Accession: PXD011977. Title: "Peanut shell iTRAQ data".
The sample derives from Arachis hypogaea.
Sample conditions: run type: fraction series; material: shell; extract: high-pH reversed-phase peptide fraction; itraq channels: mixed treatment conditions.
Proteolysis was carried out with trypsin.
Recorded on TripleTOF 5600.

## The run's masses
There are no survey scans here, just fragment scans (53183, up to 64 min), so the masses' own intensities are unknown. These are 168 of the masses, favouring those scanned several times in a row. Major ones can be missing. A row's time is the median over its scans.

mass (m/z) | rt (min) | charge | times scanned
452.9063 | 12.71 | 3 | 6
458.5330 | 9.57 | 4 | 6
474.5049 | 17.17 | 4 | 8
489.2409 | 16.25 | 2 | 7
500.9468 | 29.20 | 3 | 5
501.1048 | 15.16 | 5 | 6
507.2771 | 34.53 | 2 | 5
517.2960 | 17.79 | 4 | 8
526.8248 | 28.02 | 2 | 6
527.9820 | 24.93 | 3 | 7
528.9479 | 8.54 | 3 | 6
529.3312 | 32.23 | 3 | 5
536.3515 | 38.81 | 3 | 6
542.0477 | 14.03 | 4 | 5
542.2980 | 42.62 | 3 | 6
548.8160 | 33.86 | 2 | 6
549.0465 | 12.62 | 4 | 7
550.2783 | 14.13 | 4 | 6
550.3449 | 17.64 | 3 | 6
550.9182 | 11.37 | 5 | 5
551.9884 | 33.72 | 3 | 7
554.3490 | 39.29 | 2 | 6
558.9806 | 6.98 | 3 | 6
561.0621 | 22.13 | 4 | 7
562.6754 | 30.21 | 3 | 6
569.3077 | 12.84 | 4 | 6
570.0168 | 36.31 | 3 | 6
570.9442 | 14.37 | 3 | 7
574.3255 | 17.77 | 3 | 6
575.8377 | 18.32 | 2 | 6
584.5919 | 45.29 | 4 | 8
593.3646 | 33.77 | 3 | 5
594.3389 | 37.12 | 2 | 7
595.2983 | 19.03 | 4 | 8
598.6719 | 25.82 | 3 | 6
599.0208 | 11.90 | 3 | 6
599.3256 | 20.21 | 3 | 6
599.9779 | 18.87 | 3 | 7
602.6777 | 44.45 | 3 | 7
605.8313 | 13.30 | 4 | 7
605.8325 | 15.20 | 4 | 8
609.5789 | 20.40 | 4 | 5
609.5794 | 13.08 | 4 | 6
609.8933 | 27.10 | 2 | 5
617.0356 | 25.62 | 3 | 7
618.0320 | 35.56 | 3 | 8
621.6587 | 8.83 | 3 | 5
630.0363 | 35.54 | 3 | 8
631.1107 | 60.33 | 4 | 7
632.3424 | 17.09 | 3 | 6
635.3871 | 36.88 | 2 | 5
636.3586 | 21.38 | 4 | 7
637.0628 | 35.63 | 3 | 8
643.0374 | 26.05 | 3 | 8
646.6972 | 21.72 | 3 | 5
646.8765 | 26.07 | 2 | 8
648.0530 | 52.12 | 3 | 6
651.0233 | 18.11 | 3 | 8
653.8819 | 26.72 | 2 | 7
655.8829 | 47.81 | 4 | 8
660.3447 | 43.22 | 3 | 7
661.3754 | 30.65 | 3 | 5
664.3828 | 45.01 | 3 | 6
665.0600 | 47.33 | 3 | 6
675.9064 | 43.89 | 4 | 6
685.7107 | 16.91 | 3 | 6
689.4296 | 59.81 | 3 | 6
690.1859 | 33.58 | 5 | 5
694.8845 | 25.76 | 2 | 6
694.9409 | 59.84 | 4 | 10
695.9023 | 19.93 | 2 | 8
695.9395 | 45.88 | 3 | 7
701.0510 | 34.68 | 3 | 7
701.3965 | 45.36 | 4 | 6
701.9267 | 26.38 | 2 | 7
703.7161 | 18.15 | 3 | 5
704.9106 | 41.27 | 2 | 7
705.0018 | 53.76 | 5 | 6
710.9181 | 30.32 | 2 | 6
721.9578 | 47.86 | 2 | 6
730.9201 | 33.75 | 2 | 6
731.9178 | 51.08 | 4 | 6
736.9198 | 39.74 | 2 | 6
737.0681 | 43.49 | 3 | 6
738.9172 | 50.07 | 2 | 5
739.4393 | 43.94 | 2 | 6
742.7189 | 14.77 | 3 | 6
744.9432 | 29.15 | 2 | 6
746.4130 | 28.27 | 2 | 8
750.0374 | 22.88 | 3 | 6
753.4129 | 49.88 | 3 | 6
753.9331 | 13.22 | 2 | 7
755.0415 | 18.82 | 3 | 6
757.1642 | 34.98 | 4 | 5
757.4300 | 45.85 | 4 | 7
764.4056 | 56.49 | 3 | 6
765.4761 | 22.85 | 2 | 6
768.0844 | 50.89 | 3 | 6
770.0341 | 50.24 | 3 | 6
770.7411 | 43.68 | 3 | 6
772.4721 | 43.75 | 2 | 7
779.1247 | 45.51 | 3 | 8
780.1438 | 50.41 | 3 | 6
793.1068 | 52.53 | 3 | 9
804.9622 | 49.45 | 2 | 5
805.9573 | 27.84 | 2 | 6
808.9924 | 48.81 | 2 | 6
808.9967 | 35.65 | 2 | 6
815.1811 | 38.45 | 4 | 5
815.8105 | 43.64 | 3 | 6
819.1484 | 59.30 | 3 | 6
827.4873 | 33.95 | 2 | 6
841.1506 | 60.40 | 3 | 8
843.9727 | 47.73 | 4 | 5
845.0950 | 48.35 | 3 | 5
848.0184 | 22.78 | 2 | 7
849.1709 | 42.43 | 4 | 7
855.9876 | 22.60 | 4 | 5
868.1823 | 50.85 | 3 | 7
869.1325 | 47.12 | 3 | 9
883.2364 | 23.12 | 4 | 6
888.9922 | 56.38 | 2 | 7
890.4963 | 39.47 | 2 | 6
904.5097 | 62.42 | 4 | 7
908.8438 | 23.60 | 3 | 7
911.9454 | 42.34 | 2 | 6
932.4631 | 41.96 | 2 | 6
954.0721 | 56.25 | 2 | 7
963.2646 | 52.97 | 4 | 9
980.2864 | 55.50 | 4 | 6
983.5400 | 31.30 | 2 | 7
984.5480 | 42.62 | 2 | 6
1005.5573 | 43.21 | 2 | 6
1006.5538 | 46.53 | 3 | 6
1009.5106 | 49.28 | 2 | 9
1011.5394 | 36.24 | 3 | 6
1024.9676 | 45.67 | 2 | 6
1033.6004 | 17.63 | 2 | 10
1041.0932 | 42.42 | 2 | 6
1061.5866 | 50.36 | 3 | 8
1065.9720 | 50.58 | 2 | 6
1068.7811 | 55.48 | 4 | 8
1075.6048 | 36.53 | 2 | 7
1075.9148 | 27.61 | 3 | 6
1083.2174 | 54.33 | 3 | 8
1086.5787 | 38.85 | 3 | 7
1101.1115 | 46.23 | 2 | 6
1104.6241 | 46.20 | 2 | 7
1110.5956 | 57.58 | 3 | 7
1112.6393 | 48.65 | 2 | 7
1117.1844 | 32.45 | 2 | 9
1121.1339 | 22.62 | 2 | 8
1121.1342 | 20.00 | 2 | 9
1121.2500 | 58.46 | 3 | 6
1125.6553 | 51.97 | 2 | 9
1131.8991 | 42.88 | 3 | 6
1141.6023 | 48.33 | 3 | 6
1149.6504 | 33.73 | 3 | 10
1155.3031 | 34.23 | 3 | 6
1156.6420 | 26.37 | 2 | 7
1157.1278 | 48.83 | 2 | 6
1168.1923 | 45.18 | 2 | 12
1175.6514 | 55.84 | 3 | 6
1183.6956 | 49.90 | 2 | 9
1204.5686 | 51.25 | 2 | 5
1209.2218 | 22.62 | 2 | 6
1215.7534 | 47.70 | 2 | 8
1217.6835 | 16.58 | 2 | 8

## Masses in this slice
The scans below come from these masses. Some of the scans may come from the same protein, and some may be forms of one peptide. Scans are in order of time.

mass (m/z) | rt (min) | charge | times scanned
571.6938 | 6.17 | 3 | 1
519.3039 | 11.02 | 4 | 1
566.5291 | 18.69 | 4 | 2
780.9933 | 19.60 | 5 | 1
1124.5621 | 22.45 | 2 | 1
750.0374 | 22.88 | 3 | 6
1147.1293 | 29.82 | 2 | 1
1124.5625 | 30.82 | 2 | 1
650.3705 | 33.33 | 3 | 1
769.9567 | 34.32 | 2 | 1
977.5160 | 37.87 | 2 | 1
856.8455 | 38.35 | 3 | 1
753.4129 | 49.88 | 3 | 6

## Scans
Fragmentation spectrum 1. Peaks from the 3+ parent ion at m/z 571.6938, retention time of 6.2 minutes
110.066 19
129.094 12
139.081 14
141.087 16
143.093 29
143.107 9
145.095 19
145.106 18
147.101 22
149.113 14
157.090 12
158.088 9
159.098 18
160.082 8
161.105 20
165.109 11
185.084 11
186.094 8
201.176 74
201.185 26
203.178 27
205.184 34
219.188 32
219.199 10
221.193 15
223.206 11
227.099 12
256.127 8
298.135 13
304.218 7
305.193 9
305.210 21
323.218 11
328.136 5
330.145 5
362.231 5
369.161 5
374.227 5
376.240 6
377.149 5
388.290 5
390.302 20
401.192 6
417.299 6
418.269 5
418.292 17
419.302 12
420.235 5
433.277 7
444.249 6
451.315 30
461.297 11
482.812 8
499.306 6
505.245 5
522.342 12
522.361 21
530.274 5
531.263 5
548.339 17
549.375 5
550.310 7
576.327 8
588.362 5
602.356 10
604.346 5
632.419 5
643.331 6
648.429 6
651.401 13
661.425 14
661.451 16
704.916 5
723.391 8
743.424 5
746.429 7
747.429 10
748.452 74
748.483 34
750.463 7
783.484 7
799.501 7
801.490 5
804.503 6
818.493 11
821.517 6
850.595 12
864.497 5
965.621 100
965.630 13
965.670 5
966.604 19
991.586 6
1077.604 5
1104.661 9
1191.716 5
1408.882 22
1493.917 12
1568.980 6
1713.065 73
Peak assignments:
  451.315 y1 +K[iTRAQ8plex]
  522.361 y2 +A
  651.401 y3 +E
  748.452 y4 +P
  418.292 b1 +[iTRAQ8plex]-I
  850.595 b2 +K[iTRAQ8plex]
  965.621 b3 +D
  1191.716 b5 +PE
  390.302 a1
  1713.065 prec
  305.210 tag ion
Putative IDs: {"[iTRAQ8plex]-IK[iTRAQ8plex]DPEAK[iTRAQ8plex]": "99%"}

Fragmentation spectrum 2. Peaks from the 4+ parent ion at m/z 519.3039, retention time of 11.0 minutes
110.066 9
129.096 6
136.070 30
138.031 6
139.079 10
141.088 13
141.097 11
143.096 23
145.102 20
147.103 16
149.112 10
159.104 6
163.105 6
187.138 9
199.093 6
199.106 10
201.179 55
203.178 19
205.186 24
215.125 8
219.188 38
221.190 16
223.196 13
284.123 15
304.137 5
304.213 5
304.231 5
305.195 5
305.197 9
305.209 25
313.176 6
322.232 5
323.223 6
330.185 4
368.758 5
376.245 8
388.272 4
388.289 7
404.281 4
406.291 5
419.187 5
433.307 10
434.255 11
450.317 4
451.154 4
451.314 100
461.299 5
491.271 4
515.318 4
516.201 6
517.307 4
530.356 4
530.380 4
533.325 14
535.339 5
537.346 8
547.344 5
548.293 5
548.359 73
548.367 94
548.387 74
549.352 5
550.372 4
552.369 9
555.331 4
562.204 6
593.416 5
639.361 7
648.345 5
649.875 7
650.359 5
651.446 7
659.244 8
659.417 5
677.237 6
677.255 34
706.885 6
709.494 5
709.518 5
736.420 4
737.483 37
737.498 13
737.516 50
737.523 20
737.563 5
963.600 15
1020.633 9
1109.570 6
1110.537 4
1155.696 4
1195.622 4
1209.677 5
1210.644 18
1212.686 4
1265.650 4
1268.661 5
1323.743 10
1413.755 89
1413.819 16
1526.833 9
Peak assignments:
  451.314 y1 +K[iTRAQ8plex]
  548.367 y2 +P
  737.516 b1 +[iTRAQ8plex]-K[iTRAQ8plex]
  963.600 b3 +PE
  1020.633 b4 +G
  649.875 b6^2 +YD
  1413.755 b7 +D
  1526.833 b8 +I
  433.307 y1-18
  709.518 a1
  284.123 internal-PEG
Putative IDs: {"[iTRAQ8plex]-K[iTRAQ8plex]PEGYDDIPK[iTRAQ8plex]": "99%"}

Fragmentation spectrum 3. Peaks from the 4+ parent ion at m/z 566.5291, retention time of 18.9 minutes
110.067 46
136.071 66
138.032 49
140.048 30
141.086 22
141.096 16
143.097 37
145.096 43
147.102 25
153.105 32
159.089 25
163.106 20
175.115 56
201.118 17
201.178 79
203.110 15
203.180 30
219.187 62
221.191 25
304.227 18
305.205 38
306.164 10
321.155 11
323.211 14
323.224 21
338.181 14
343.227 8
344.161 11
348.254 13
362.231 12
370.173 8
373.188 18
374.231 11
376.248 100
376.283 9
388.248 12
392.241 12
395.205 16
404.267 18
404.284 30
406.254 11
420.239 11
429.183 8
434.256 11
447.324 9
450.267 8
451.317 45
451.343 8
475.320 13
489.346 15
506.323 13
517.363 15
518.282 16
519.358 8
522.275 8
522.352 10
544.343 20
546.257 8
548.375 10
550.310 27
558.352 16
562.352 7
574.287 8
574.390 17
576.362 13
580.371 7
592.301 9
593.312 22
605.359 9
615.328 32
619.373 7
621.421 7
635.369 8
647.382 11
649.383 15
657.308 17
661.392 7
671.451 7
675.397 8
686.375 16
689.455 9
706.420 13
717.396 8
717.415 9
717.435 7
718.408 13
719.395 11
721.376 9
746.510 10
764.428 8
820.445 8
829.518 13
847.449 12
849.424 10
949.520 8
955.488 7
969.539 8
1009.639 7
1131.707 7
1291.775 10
Peak assignments:
  338.181 y2 +YR
  657.308 y5 +ATM[Oxidation]
  592.301 y10^2
  392.241 b1 +[iTRAQ8plex]-S
  550.310 b3 +TG
  649.383 b4 +V
  321.155 y2-17
Putative IDs: {"[iTRAQ8plex]-STGVDGSGDVEANLATM[Oxidation]YR": "90%"}

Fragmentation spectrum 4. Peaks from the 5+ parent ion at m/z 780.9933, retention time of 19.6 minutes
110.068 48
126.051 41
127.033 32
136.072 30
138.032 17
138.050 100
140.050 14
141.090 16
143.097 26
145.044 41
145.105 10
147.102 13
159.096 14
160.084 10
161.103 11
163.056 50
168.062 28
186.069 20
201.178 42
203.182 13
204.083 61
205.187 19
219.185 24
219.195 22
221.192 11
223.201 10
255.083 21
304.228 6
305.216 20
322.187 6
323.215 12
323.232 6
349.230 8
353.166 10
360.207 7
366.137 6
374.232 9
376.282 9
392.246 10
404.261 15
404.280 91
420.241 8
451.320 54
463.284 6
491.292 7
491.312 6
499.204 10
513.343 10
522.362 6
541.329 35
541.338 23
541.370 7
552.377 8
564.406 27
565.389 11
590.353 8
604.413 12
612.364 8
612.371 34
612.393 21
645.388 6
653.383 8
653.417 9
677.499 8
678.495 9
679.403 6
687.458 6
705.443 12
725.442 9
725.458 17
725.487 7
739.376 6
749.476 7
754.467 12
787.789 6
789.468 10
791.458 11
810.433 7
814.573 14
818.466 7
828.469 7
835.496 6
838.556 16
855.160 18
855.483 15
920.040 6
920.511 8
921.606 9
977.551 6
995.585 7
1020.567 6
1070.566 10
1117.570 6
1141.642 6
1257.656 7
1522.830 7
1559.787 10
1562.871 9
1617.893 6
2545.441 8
Peak assignments: nothing assigned
Putative IDs: unidentified

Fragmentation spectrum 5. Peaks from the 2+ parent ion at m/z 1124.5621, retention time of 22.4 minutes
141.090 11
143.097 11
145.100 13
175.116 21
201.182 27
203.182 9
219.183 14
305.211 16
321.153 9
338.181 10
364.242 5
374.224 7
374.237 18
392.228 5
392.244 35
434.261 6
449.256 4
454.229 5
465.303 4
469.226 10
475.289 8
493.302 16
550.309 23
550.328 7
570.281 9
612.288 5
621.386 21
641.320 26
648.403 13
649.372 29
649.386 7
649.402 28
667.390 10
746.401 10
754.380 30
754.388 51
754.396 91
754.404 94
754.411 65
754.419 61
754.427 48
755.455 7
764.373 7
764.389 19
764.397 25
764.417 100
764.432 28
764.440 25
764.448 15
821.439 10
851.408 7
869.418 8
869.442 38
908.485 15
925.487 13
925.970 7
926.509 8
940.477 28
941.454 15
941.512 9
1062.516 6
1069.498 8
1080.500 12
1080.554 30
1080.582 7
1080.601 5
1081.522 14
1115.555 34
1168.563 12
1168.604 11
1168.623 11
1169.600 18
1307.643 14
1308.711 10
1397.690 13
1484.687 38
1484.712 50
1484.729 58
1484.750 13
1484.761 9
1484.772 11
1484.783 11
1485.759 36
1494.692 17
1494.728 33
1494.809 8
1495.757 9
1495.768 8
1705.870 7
Against scan 3, the neutral mass is about 14.98 Da lighter. The peaks in common include scan 3's b1, b3, b4 and y2.
Peak assignments:
  175.116 y1 +R
  338.181 y2 +Y
  469.226 y3 +M
  570.281 y4 +T
  641.320 y5 +A
  754.388 y6 +L
  869.418 y7 +N[Deamidated]
  1069.498 y9 +EA
  1168.563 y10 +V
  1484.687 y14
  392.244 b1 +[iTRAQ8plex]-S
  493.302 b2 +T
  550.309 b3 +G
  649.386 b4 +V
  764.417 b5 +D
  821.439 b6 +G
  1080.500 b9 +SGD
  1494.692 b13
  321.153 y2-17
  851.408 y7-18
  475.289 b2-18
  746.401 b5-18
  1062.516 b9-18
  465.303 a2
  621.386 a4
  1115.555 prec-18^2
  305.211 tag ion
Putative IDs: {"[iTRAQ8plex]-STGVDGSGDVEAN[Deamidated]LATMYR": "99%"}

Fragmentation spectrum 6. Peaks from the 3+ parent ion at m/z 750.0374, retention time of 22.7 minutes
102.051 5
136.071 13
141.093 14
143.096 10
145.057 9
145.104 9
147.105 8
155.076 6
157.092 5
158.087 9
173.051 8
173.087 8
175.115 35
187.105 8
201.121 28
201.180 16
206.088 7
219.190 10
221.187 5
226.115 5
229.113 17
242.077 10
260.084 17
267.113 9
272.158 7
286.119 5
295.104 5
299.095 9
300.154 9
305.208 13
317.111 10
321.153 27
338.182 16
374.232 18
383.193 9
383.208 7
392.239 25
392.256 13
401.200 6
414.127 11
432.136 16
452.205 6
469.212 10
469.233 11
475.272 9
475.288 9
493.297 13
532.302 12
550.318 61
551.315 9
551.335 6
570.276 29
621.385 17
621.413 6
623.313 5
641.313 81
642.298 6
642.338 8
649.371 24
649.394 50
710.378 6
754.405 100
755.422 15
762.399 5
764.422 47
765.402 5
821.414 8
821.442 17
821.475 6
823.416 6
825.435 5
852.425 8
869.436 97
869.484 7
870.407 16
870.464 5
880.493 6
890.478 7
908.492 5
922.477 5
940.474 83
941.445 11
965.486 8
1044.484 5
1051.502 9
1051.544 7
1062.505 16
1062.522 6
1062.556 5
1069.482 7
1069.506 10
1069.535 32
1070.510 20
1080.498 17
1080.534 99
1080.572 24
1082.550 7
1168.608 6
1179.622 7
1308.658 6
The same neutral mass as scan 5, in a different charge state and at about the same time. Shared peaks include that scan's b9, y2, y3, y4, y5, y6, y7 and y9.
Peak assignments:
  338.182 y2 +YR
  469.233 y3 +M
  570.276 y4 +T
  641.313 y5 +A
  321.153 y5^2
  754.405 y6 +L
  869.436 y7 +N[Deamidated]
  940.474 y8 +A
  1069.506 y9 +E
  642.298 y11^2 +DV
  392.239 b1 +[iTRAQ8plex]-S
  493.297 b2 +T
  550.318 b3 +G
  649.371 b4 +V
  764.422 b5 +D
  821.442 b6 +G
  965.486 b8 +SG
  1080.498 b9 +D
  1308.658 b11 +VE
  452.205 y3-17
  623.313 y5-18
  1051.502 y9-18
  475.288 b2-18
  532.302 b3-18
  1062.505 b9-18
  317.111 internal-DGSG
Putative IDs: {"[iTRAQ8plex]-STGVDGSGDVEAN[Deamidated]LATMYR": "99%"}

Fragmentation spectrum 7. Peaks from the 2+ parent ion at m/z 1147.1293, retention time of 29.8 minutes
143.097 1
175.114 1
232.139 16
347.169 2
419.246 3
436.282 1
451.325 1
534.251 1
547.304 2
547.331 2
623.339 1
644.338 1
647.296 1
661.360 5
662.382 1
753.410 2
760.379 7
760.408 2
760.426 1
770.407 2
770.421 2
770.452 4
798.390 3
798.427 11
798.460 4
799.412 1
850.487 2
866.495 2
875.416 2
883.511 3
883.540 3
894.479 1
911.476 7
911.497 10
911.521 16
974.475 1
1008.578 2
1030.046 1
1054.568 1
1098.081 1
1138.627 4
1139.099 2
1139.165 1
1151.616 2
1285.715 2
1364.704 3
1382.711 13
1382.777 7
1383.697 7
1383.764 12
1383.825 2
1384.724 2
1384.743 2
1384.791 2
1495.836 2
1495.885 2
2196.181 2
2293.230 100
Peak assignments:
  232.139 y2 +GR
  347.169 y3 +N[Deamidated]
  647.296 y5 +NW
  760.379 y6 +L
  875.416 y7 +D
  974.475 y8 +V
  1382.711 y12
  547.304 b2 +[iTRAQ8plex]-NQ
  661.360 b3 +N
  798.427 b4 +H
  911.497 b5 +L
  1008.578 b6 +P
  1364.704 y12-18
  644.338 b3-17
  894.479 b5-17
  770.421 a4
  883.511 a5
  623.339 internal-PPTLVD
Putative IDs: {"[iTRAQ8plex]-NQNHLPPTLVDLNWN[Deamidated]GR": "99%"}

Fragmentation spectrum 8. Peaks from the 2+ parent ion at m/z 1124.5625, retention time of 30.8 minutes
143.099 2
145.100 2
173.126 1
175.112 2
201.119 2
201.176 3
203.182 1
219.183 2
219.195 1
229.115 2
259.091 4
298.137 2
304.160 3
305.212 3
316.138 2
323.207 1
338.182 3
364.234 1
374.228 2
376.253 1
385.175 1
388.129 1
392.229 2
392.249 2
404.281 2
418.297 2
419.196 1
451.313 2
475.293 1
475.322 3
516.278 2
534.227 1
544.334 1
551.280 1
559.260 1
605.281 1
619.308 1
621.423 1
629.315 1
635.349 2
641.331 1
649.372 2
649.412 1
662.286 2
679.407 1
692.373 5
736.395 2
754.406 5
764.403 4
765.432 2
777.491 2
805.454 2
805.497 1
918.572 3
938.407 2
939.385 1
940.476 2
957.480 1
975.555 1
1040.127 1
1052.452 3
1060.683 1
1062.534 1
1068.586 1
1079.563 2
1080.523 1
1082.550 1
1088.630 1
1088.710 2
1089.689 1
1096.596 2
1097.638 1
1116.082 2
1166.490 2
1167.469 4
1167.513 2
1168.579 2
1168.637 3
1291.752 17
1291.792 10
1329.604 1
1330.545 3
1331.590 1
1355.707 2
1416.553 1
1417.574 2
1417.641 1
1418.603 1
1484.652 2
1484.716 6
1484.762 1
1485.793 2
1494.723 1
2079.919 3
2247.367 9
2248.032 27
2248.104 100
Peak assignments: nothing assigned
Putative IDs: no peptide assigned

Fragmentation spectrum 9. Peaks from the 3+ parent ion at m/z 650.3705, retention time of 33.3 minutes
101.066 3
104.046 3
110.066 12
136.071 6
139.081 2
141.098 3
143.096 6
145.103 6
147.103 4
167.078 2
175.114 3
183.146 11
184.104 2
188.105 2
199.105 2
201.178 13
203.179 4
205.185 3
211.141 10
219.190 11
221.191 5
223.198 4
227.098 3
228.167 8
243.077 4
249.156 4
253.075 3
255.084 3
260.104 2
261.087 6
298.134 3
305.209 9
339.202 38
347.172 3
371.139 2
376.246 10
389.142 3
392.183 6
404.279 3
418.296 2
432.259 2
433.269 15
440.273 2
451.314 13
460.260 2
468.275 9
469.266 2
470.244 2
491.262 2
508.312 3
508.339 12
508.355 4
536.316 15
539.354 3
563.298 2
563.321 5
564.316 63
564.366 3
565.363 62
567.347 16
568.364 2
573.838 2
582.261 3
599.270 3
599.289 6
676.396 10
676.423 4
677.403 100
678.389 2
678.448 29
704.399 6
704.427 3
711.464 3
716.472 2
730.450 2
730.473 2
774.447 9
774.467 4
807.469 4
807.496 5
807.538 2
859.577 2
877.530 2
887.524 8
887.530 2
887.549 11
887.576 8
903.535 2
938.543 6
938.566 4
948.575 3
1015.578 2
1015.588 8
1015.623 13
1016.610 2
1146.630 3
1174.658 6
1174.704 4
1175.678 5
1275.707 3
Peak assignments:
  451.314 y1 +K[iTRAQ8plex]
  508.339 y2 +G
  774.447 y4 +EH
  887.524 y5 +L
  1015.588 y6 +Q
  433.269 b1 +[iTRAQ8plex]-Q
  677.403 b3 +IM
  563.321 y7-18^2
Putative IDs: {"[iTRAQ8plex]-QIMEQQLEHGK[iTRAQ8plex]": "75%"}

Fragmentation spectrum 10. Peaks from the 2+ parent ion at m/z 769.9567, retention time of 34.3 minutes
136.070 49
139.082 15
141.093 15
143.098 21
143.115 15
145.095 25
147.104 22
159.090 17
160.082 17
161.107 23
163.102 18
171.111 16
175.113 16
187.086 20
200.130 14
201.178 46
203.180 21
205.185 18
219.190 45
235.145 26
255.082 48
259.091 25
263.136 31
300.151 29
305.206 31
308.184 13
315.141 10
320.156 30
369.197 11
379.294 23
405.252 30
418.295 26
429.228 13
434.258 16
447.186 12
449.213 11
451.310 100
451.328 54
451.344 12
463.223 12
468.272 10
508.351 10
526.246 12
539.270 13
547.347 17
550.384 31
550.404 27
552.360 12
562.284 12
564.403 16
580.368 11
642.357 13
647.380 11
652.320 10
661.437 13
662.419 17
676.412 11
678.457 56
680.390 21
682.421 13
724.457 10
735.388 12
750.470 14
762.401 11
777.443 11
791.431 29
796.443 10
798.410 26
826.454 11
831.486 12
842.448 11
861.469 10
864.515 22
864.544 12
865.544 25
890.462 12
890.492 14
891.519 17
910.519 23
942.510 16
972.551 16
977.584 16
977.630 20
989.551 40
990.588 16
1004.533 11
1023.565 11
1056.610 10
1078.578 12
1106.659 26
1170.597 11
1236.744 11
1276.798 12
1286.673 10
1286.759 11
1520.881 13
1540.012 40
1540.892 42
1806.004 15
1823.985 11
Peak assignments:
  451.310 y1 +K[iTRAQ8plex]
  550.384 y2 +V
  678.457 y3 +Q
  864.515 y4 +W
  977.584 y5 +L
  1106.659 y6 +E
  263.136 b2 +YV
  320.156 b3 +G
  562.284 b5 +IE
  235.145 a2
  159.090 immonium W
Putative IDs: {"YVGIELWQVK[iTRAQ8plex]": "99%"}

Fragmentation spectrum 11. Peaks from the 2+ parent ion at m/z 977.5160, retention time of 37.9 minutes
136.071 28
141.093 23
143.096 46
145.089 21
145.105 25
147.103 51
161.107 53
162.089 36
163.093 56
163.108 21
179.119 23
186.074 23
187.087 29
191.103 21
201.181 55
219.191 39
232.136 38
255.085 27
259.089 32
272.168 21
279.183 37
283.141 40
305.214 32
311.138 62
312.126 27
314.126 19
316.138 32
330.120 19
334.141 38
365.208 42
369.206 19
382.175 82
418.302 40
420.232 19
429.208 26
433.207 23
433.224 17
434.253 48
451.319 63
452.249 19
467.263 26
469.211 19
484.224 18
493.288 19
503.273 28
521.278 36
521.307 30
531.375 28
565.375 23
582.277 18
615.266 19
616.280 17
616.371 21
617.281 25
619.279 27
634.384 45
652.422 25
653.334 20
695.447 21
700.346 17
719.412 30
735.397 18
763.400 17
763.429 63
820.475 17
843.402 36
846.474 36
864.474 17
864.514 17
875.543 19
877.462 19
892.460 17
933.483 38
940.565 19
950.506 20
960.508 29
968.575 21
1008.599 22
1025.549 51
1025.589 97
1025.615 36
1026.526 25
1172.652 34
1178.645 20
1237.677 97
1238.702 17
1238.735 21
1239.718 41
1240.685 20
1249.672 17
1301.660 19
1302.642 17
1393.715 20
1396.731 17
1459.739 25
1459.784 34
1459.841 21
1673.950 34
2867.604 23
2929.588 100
Peak assignments:
  451.319 y1 +K[iTRAQ8plex]
  1025.549 y6
  1301.660 y8 +EF
  1459.739 y10 +SA
  311.138 b2 +FY
  382.175 b3 +A
  653.334 b6 +ISA
  634.384 y3-18
  283.141 a2
  305.214 tag ion
Putative IDs: {"FYAISAEFPEFSNK[iTRAQ8plex]": "60%"}

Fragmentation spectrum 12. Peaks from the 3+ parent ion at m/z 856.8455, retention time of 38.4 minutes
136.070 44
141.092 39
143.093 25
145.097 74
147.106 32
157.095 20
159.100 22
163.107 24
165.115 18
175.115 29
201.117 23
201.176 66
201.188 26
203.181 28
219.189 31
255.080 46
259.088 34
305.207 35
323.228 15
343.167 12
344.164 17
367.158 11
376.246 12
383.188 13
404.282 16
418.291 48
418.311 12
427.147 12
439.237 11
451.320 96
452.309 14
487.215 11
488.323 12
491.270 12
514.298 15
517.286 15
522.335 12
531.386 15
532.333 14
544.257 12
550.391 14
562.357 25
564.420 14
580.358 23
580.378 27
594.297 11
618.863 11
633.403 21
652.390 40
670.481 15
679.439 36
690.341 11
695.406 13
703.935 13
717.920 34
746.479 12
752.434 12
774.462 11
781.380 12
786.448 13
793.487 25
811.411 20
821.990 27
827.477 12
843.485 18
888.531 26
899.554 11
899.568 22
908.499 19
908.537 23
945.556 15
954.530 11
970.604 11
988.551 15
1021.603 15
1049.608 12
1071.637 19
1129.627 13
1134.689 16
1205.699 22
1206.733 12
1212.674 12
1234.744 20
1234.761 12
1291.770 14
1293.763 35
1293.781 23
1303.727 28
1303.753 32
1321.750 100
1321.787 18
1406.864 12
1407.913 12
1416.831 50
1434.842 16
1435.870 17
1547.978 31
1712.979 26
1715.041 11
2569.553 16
Peak assignments:
  451.320 y1 +K[iTRAQ8plex]
  580.358 y2 +E
  679.439 y3 +V
  793.487 y4 +N
  908.499 y5 +D
  1021.603 y6 +I
  1134.689 y7 +L
  418.291 b1 +[iTRAQ8plex]-I
  531.386 b2 +L
  899.568 b5 +RPD
  970.604 b6 +A
  1071.637 b7 +T
  1321.750 b9 +YS
  1434.842 b10 +I
  717.920 b10^2
  774.462 b11^2 +L
  888.531 b13^2 +ID
  945.556 b14^2 +N
  562.357 y2-18
  1303.727 b9-18
  1416.831 b10-18
  821.990 b12-18^2
  1293.763 a9
Putative IDs: {"[iTRAQ8plex]-ILRPDATYSILIDNVEK[iTRAQ8plex]": "99%"}

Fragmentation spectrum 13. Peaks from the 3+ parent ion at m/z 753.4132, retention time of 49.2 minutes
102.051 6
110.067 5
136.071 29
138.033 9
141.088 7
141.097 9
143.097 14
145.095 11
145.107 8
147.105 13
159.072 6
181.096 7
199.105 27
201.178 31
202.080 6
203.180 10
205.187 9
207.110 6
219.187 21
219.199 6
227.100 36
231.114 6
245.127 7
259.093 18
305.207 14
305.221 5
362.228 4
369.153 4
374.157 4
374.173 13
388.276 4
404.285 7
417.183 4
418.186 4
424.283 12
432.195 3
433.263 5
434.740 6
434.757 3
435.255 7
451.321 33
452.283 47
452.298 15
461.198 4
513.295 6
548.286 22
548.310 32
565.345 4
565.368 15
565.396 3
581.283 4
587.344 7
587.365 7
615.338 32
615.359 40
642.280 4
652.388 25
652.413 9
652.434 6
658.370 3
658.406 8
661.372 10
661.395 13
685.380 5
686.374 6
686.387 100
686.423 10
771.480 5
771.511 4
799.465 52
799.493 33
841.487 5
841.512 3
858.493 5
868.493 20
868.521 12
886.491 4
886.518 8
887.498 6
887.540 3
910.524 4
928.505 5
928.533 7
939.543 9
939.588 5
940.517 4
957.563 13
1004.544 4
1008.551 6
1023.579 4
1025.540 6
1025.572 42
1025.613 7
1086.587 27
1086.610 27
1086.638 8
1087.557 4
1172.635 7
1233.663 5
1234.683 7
Peak assignments:
  451.321 y1 +K[iTRAQ8plex]
  565.368 y2 +N
  652.388 y3 +S
  928.505 y5 +EF
  1025.572 y6 +P
  513.295 y6^2
  1172.635 y7 +F
  452.283 b1 +[iTRAQ8plex]-F
  615.338 b2 +Y
  686.387 b3 +A
  799.465 b4 +I
  886.491 b5 +S
  1086.587 b7 +AE
  1233.663 b8 +F
  1008.551 y6-17
  868.493 b5-18
  939.543 b6-18
  424.283 a1
  587.344 a2
  771.480 a4
  374.173 internal-EFP
Putative IDs: {"[iTRAQ8plex]-FYAISAEFPEFSNK[iTRAQ8plex]": "99%"}

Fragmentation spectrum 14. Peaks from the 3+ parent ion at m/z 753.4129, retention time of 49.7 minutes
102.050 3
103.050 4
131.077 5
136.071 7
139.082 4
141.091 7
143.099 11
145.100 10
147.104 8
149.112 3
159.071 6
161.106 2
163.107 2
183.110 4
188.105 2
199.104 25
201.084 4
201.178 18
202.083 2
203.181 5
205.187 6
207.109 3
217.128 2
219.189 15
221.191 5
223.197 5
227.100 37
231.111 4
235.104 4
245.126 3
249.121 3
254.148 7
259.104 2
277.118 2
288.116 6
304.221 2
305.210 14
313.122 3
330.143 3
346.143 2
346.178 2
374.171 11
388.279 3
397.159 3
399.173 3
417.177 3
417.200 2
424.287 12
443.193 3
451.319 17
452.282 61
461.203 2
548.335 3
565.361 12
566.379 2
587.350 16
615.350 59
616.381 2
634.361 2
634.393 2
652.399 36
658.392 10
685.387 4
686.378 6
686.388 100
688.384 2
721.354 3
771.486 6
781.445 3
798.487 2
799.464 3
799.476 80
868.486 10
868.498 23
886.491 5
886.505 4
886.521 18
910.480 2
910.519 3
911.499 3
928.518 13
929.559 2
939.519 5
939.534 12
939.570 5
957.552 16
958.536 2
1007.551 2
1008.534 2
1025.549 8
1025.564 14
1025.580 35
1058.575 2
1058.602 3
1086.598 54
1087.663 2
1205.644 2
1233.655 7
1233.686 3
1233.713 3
Same precursor as scan 13. The peaks in common include that scan's b5, b7, b8, y1, y2, y3, y5 and y6.
Peak assignments:
  451.319 y1 +K[iTRAQ8plex]
  565.361 y2 +N
  652.399 y3 +S
  928.518 y5 +EF
  1025.564 y6 +P
  452.282 b1 +[iTRAQ8plex]-F
  615.350 b2 +Y
  686.378 b3 +A
  799.464 b4 +I
  886.491 b5 +S
  957.552 b6 +A
  1086.598 b7 +E
  1233.655 b8 +F
  548.335 y2-17
  634.393 y3-18
  910.480 y5-18
  911.499 y5-17
  1007.551 y6-18
  1008.534 y6-17
  721.354 y10-18^2
  781.445 b4-18
  868.486 b5-18
  939.519 b6-18
  424.287 a1
  587.350 a2
  658.392 a3
  374.171 internal-EFP
  461.203 internal-PEFS
Putative IDs: {"[iTRAQ8plex]-FYAISAEFPEFSNK[iTRAQ8plex]": "99%"}

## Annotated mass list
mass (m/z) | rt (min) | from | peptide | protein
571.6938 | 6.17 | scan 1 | [iTRAQ8plex]-IK[iTRAQ8plex]DPEAK[iTRAQ8plex] | Calreticulin (A0A445BKU9)
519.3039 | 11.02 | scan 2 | [iTRAQ8plex]-K[iTRAQ8plex]PEGYDDIPK[iTRAQ8plex] | Calreticulin (A0A445BKU9)
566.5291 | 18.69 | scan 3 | [iTRAQ8plex]-STGVDGSGDVEANLATM[Oxidation]YR | Tyrosinase copper-binding domain-containing protein (A0A445DP80)
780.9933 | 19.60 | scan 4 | no label | -
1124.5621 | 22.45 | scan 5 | [iTRAQ8plex]-STGVDGSGDVEAN[Deamidated]LATMYR | Tyrosinase copper-binding domain-containing protein (A0A445DP80)
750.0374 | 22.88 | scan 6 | [iTRAQ8plex]-STGVDGSGDVEAN[Deamidated]LATMYR | Tyrosinase copper-binding domain-containing protein (A0A445DP80)
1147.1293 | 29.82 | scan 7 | [iTRAQ8plex]-NQNHLPPTLVDLNWN[Deamidated]GR | Tyrosinase copper-binding domain-containing protein (A0A445DP80)
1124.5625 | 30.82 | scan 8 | no label | -
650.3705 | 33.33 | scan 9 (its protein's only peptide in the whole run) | [iTRAQ8plex]-QIMEQQLEHGK[iTRAQ8plex] (uncertain) | Beta-galactosidase (A0A444Z4S3), if the peptide is right (rests on one peptide)
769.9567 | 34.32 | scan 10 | YVGIELWQVK[iTRAQ8plex] | Calreticulin (A0A445BKU9)
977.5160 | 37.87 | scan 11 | FYAISAEFPEFSNK[iTRAQ8plex] (uncertain) | Calreticulin (A0A445BKU9), if the peptide is right
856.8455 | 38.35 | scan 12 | [iTRAQ8plex]-ILRPDATYSILIDNVEK[iTRAQ8plex] | Calreticulin (A0A445BKU9)
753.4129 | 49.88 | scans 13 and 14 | [iTRAQ8plex]-FYAISAEFPEFSNK[iTRAQ8plex] | Calreticulin (A0A445BKU9)

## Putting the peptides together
- Scans 1, 2, 10, 12, 13 and 14: 5 peptides of Calreticulin (Ahy_A09g044816, A0A445BKU9). These scans cover residues 79-92, 180-196, 213-219, 237-246 and 319-328 of its 417 residues. Scan 11 may belong here too.
- Scans 3, 5, 6 and 7: 2 peptides of Tyrosinase copper-binding domain-containing protein (Ahy_A03g010959, A0A445DP80). These scans cover residues 247-282 of its 573 residues.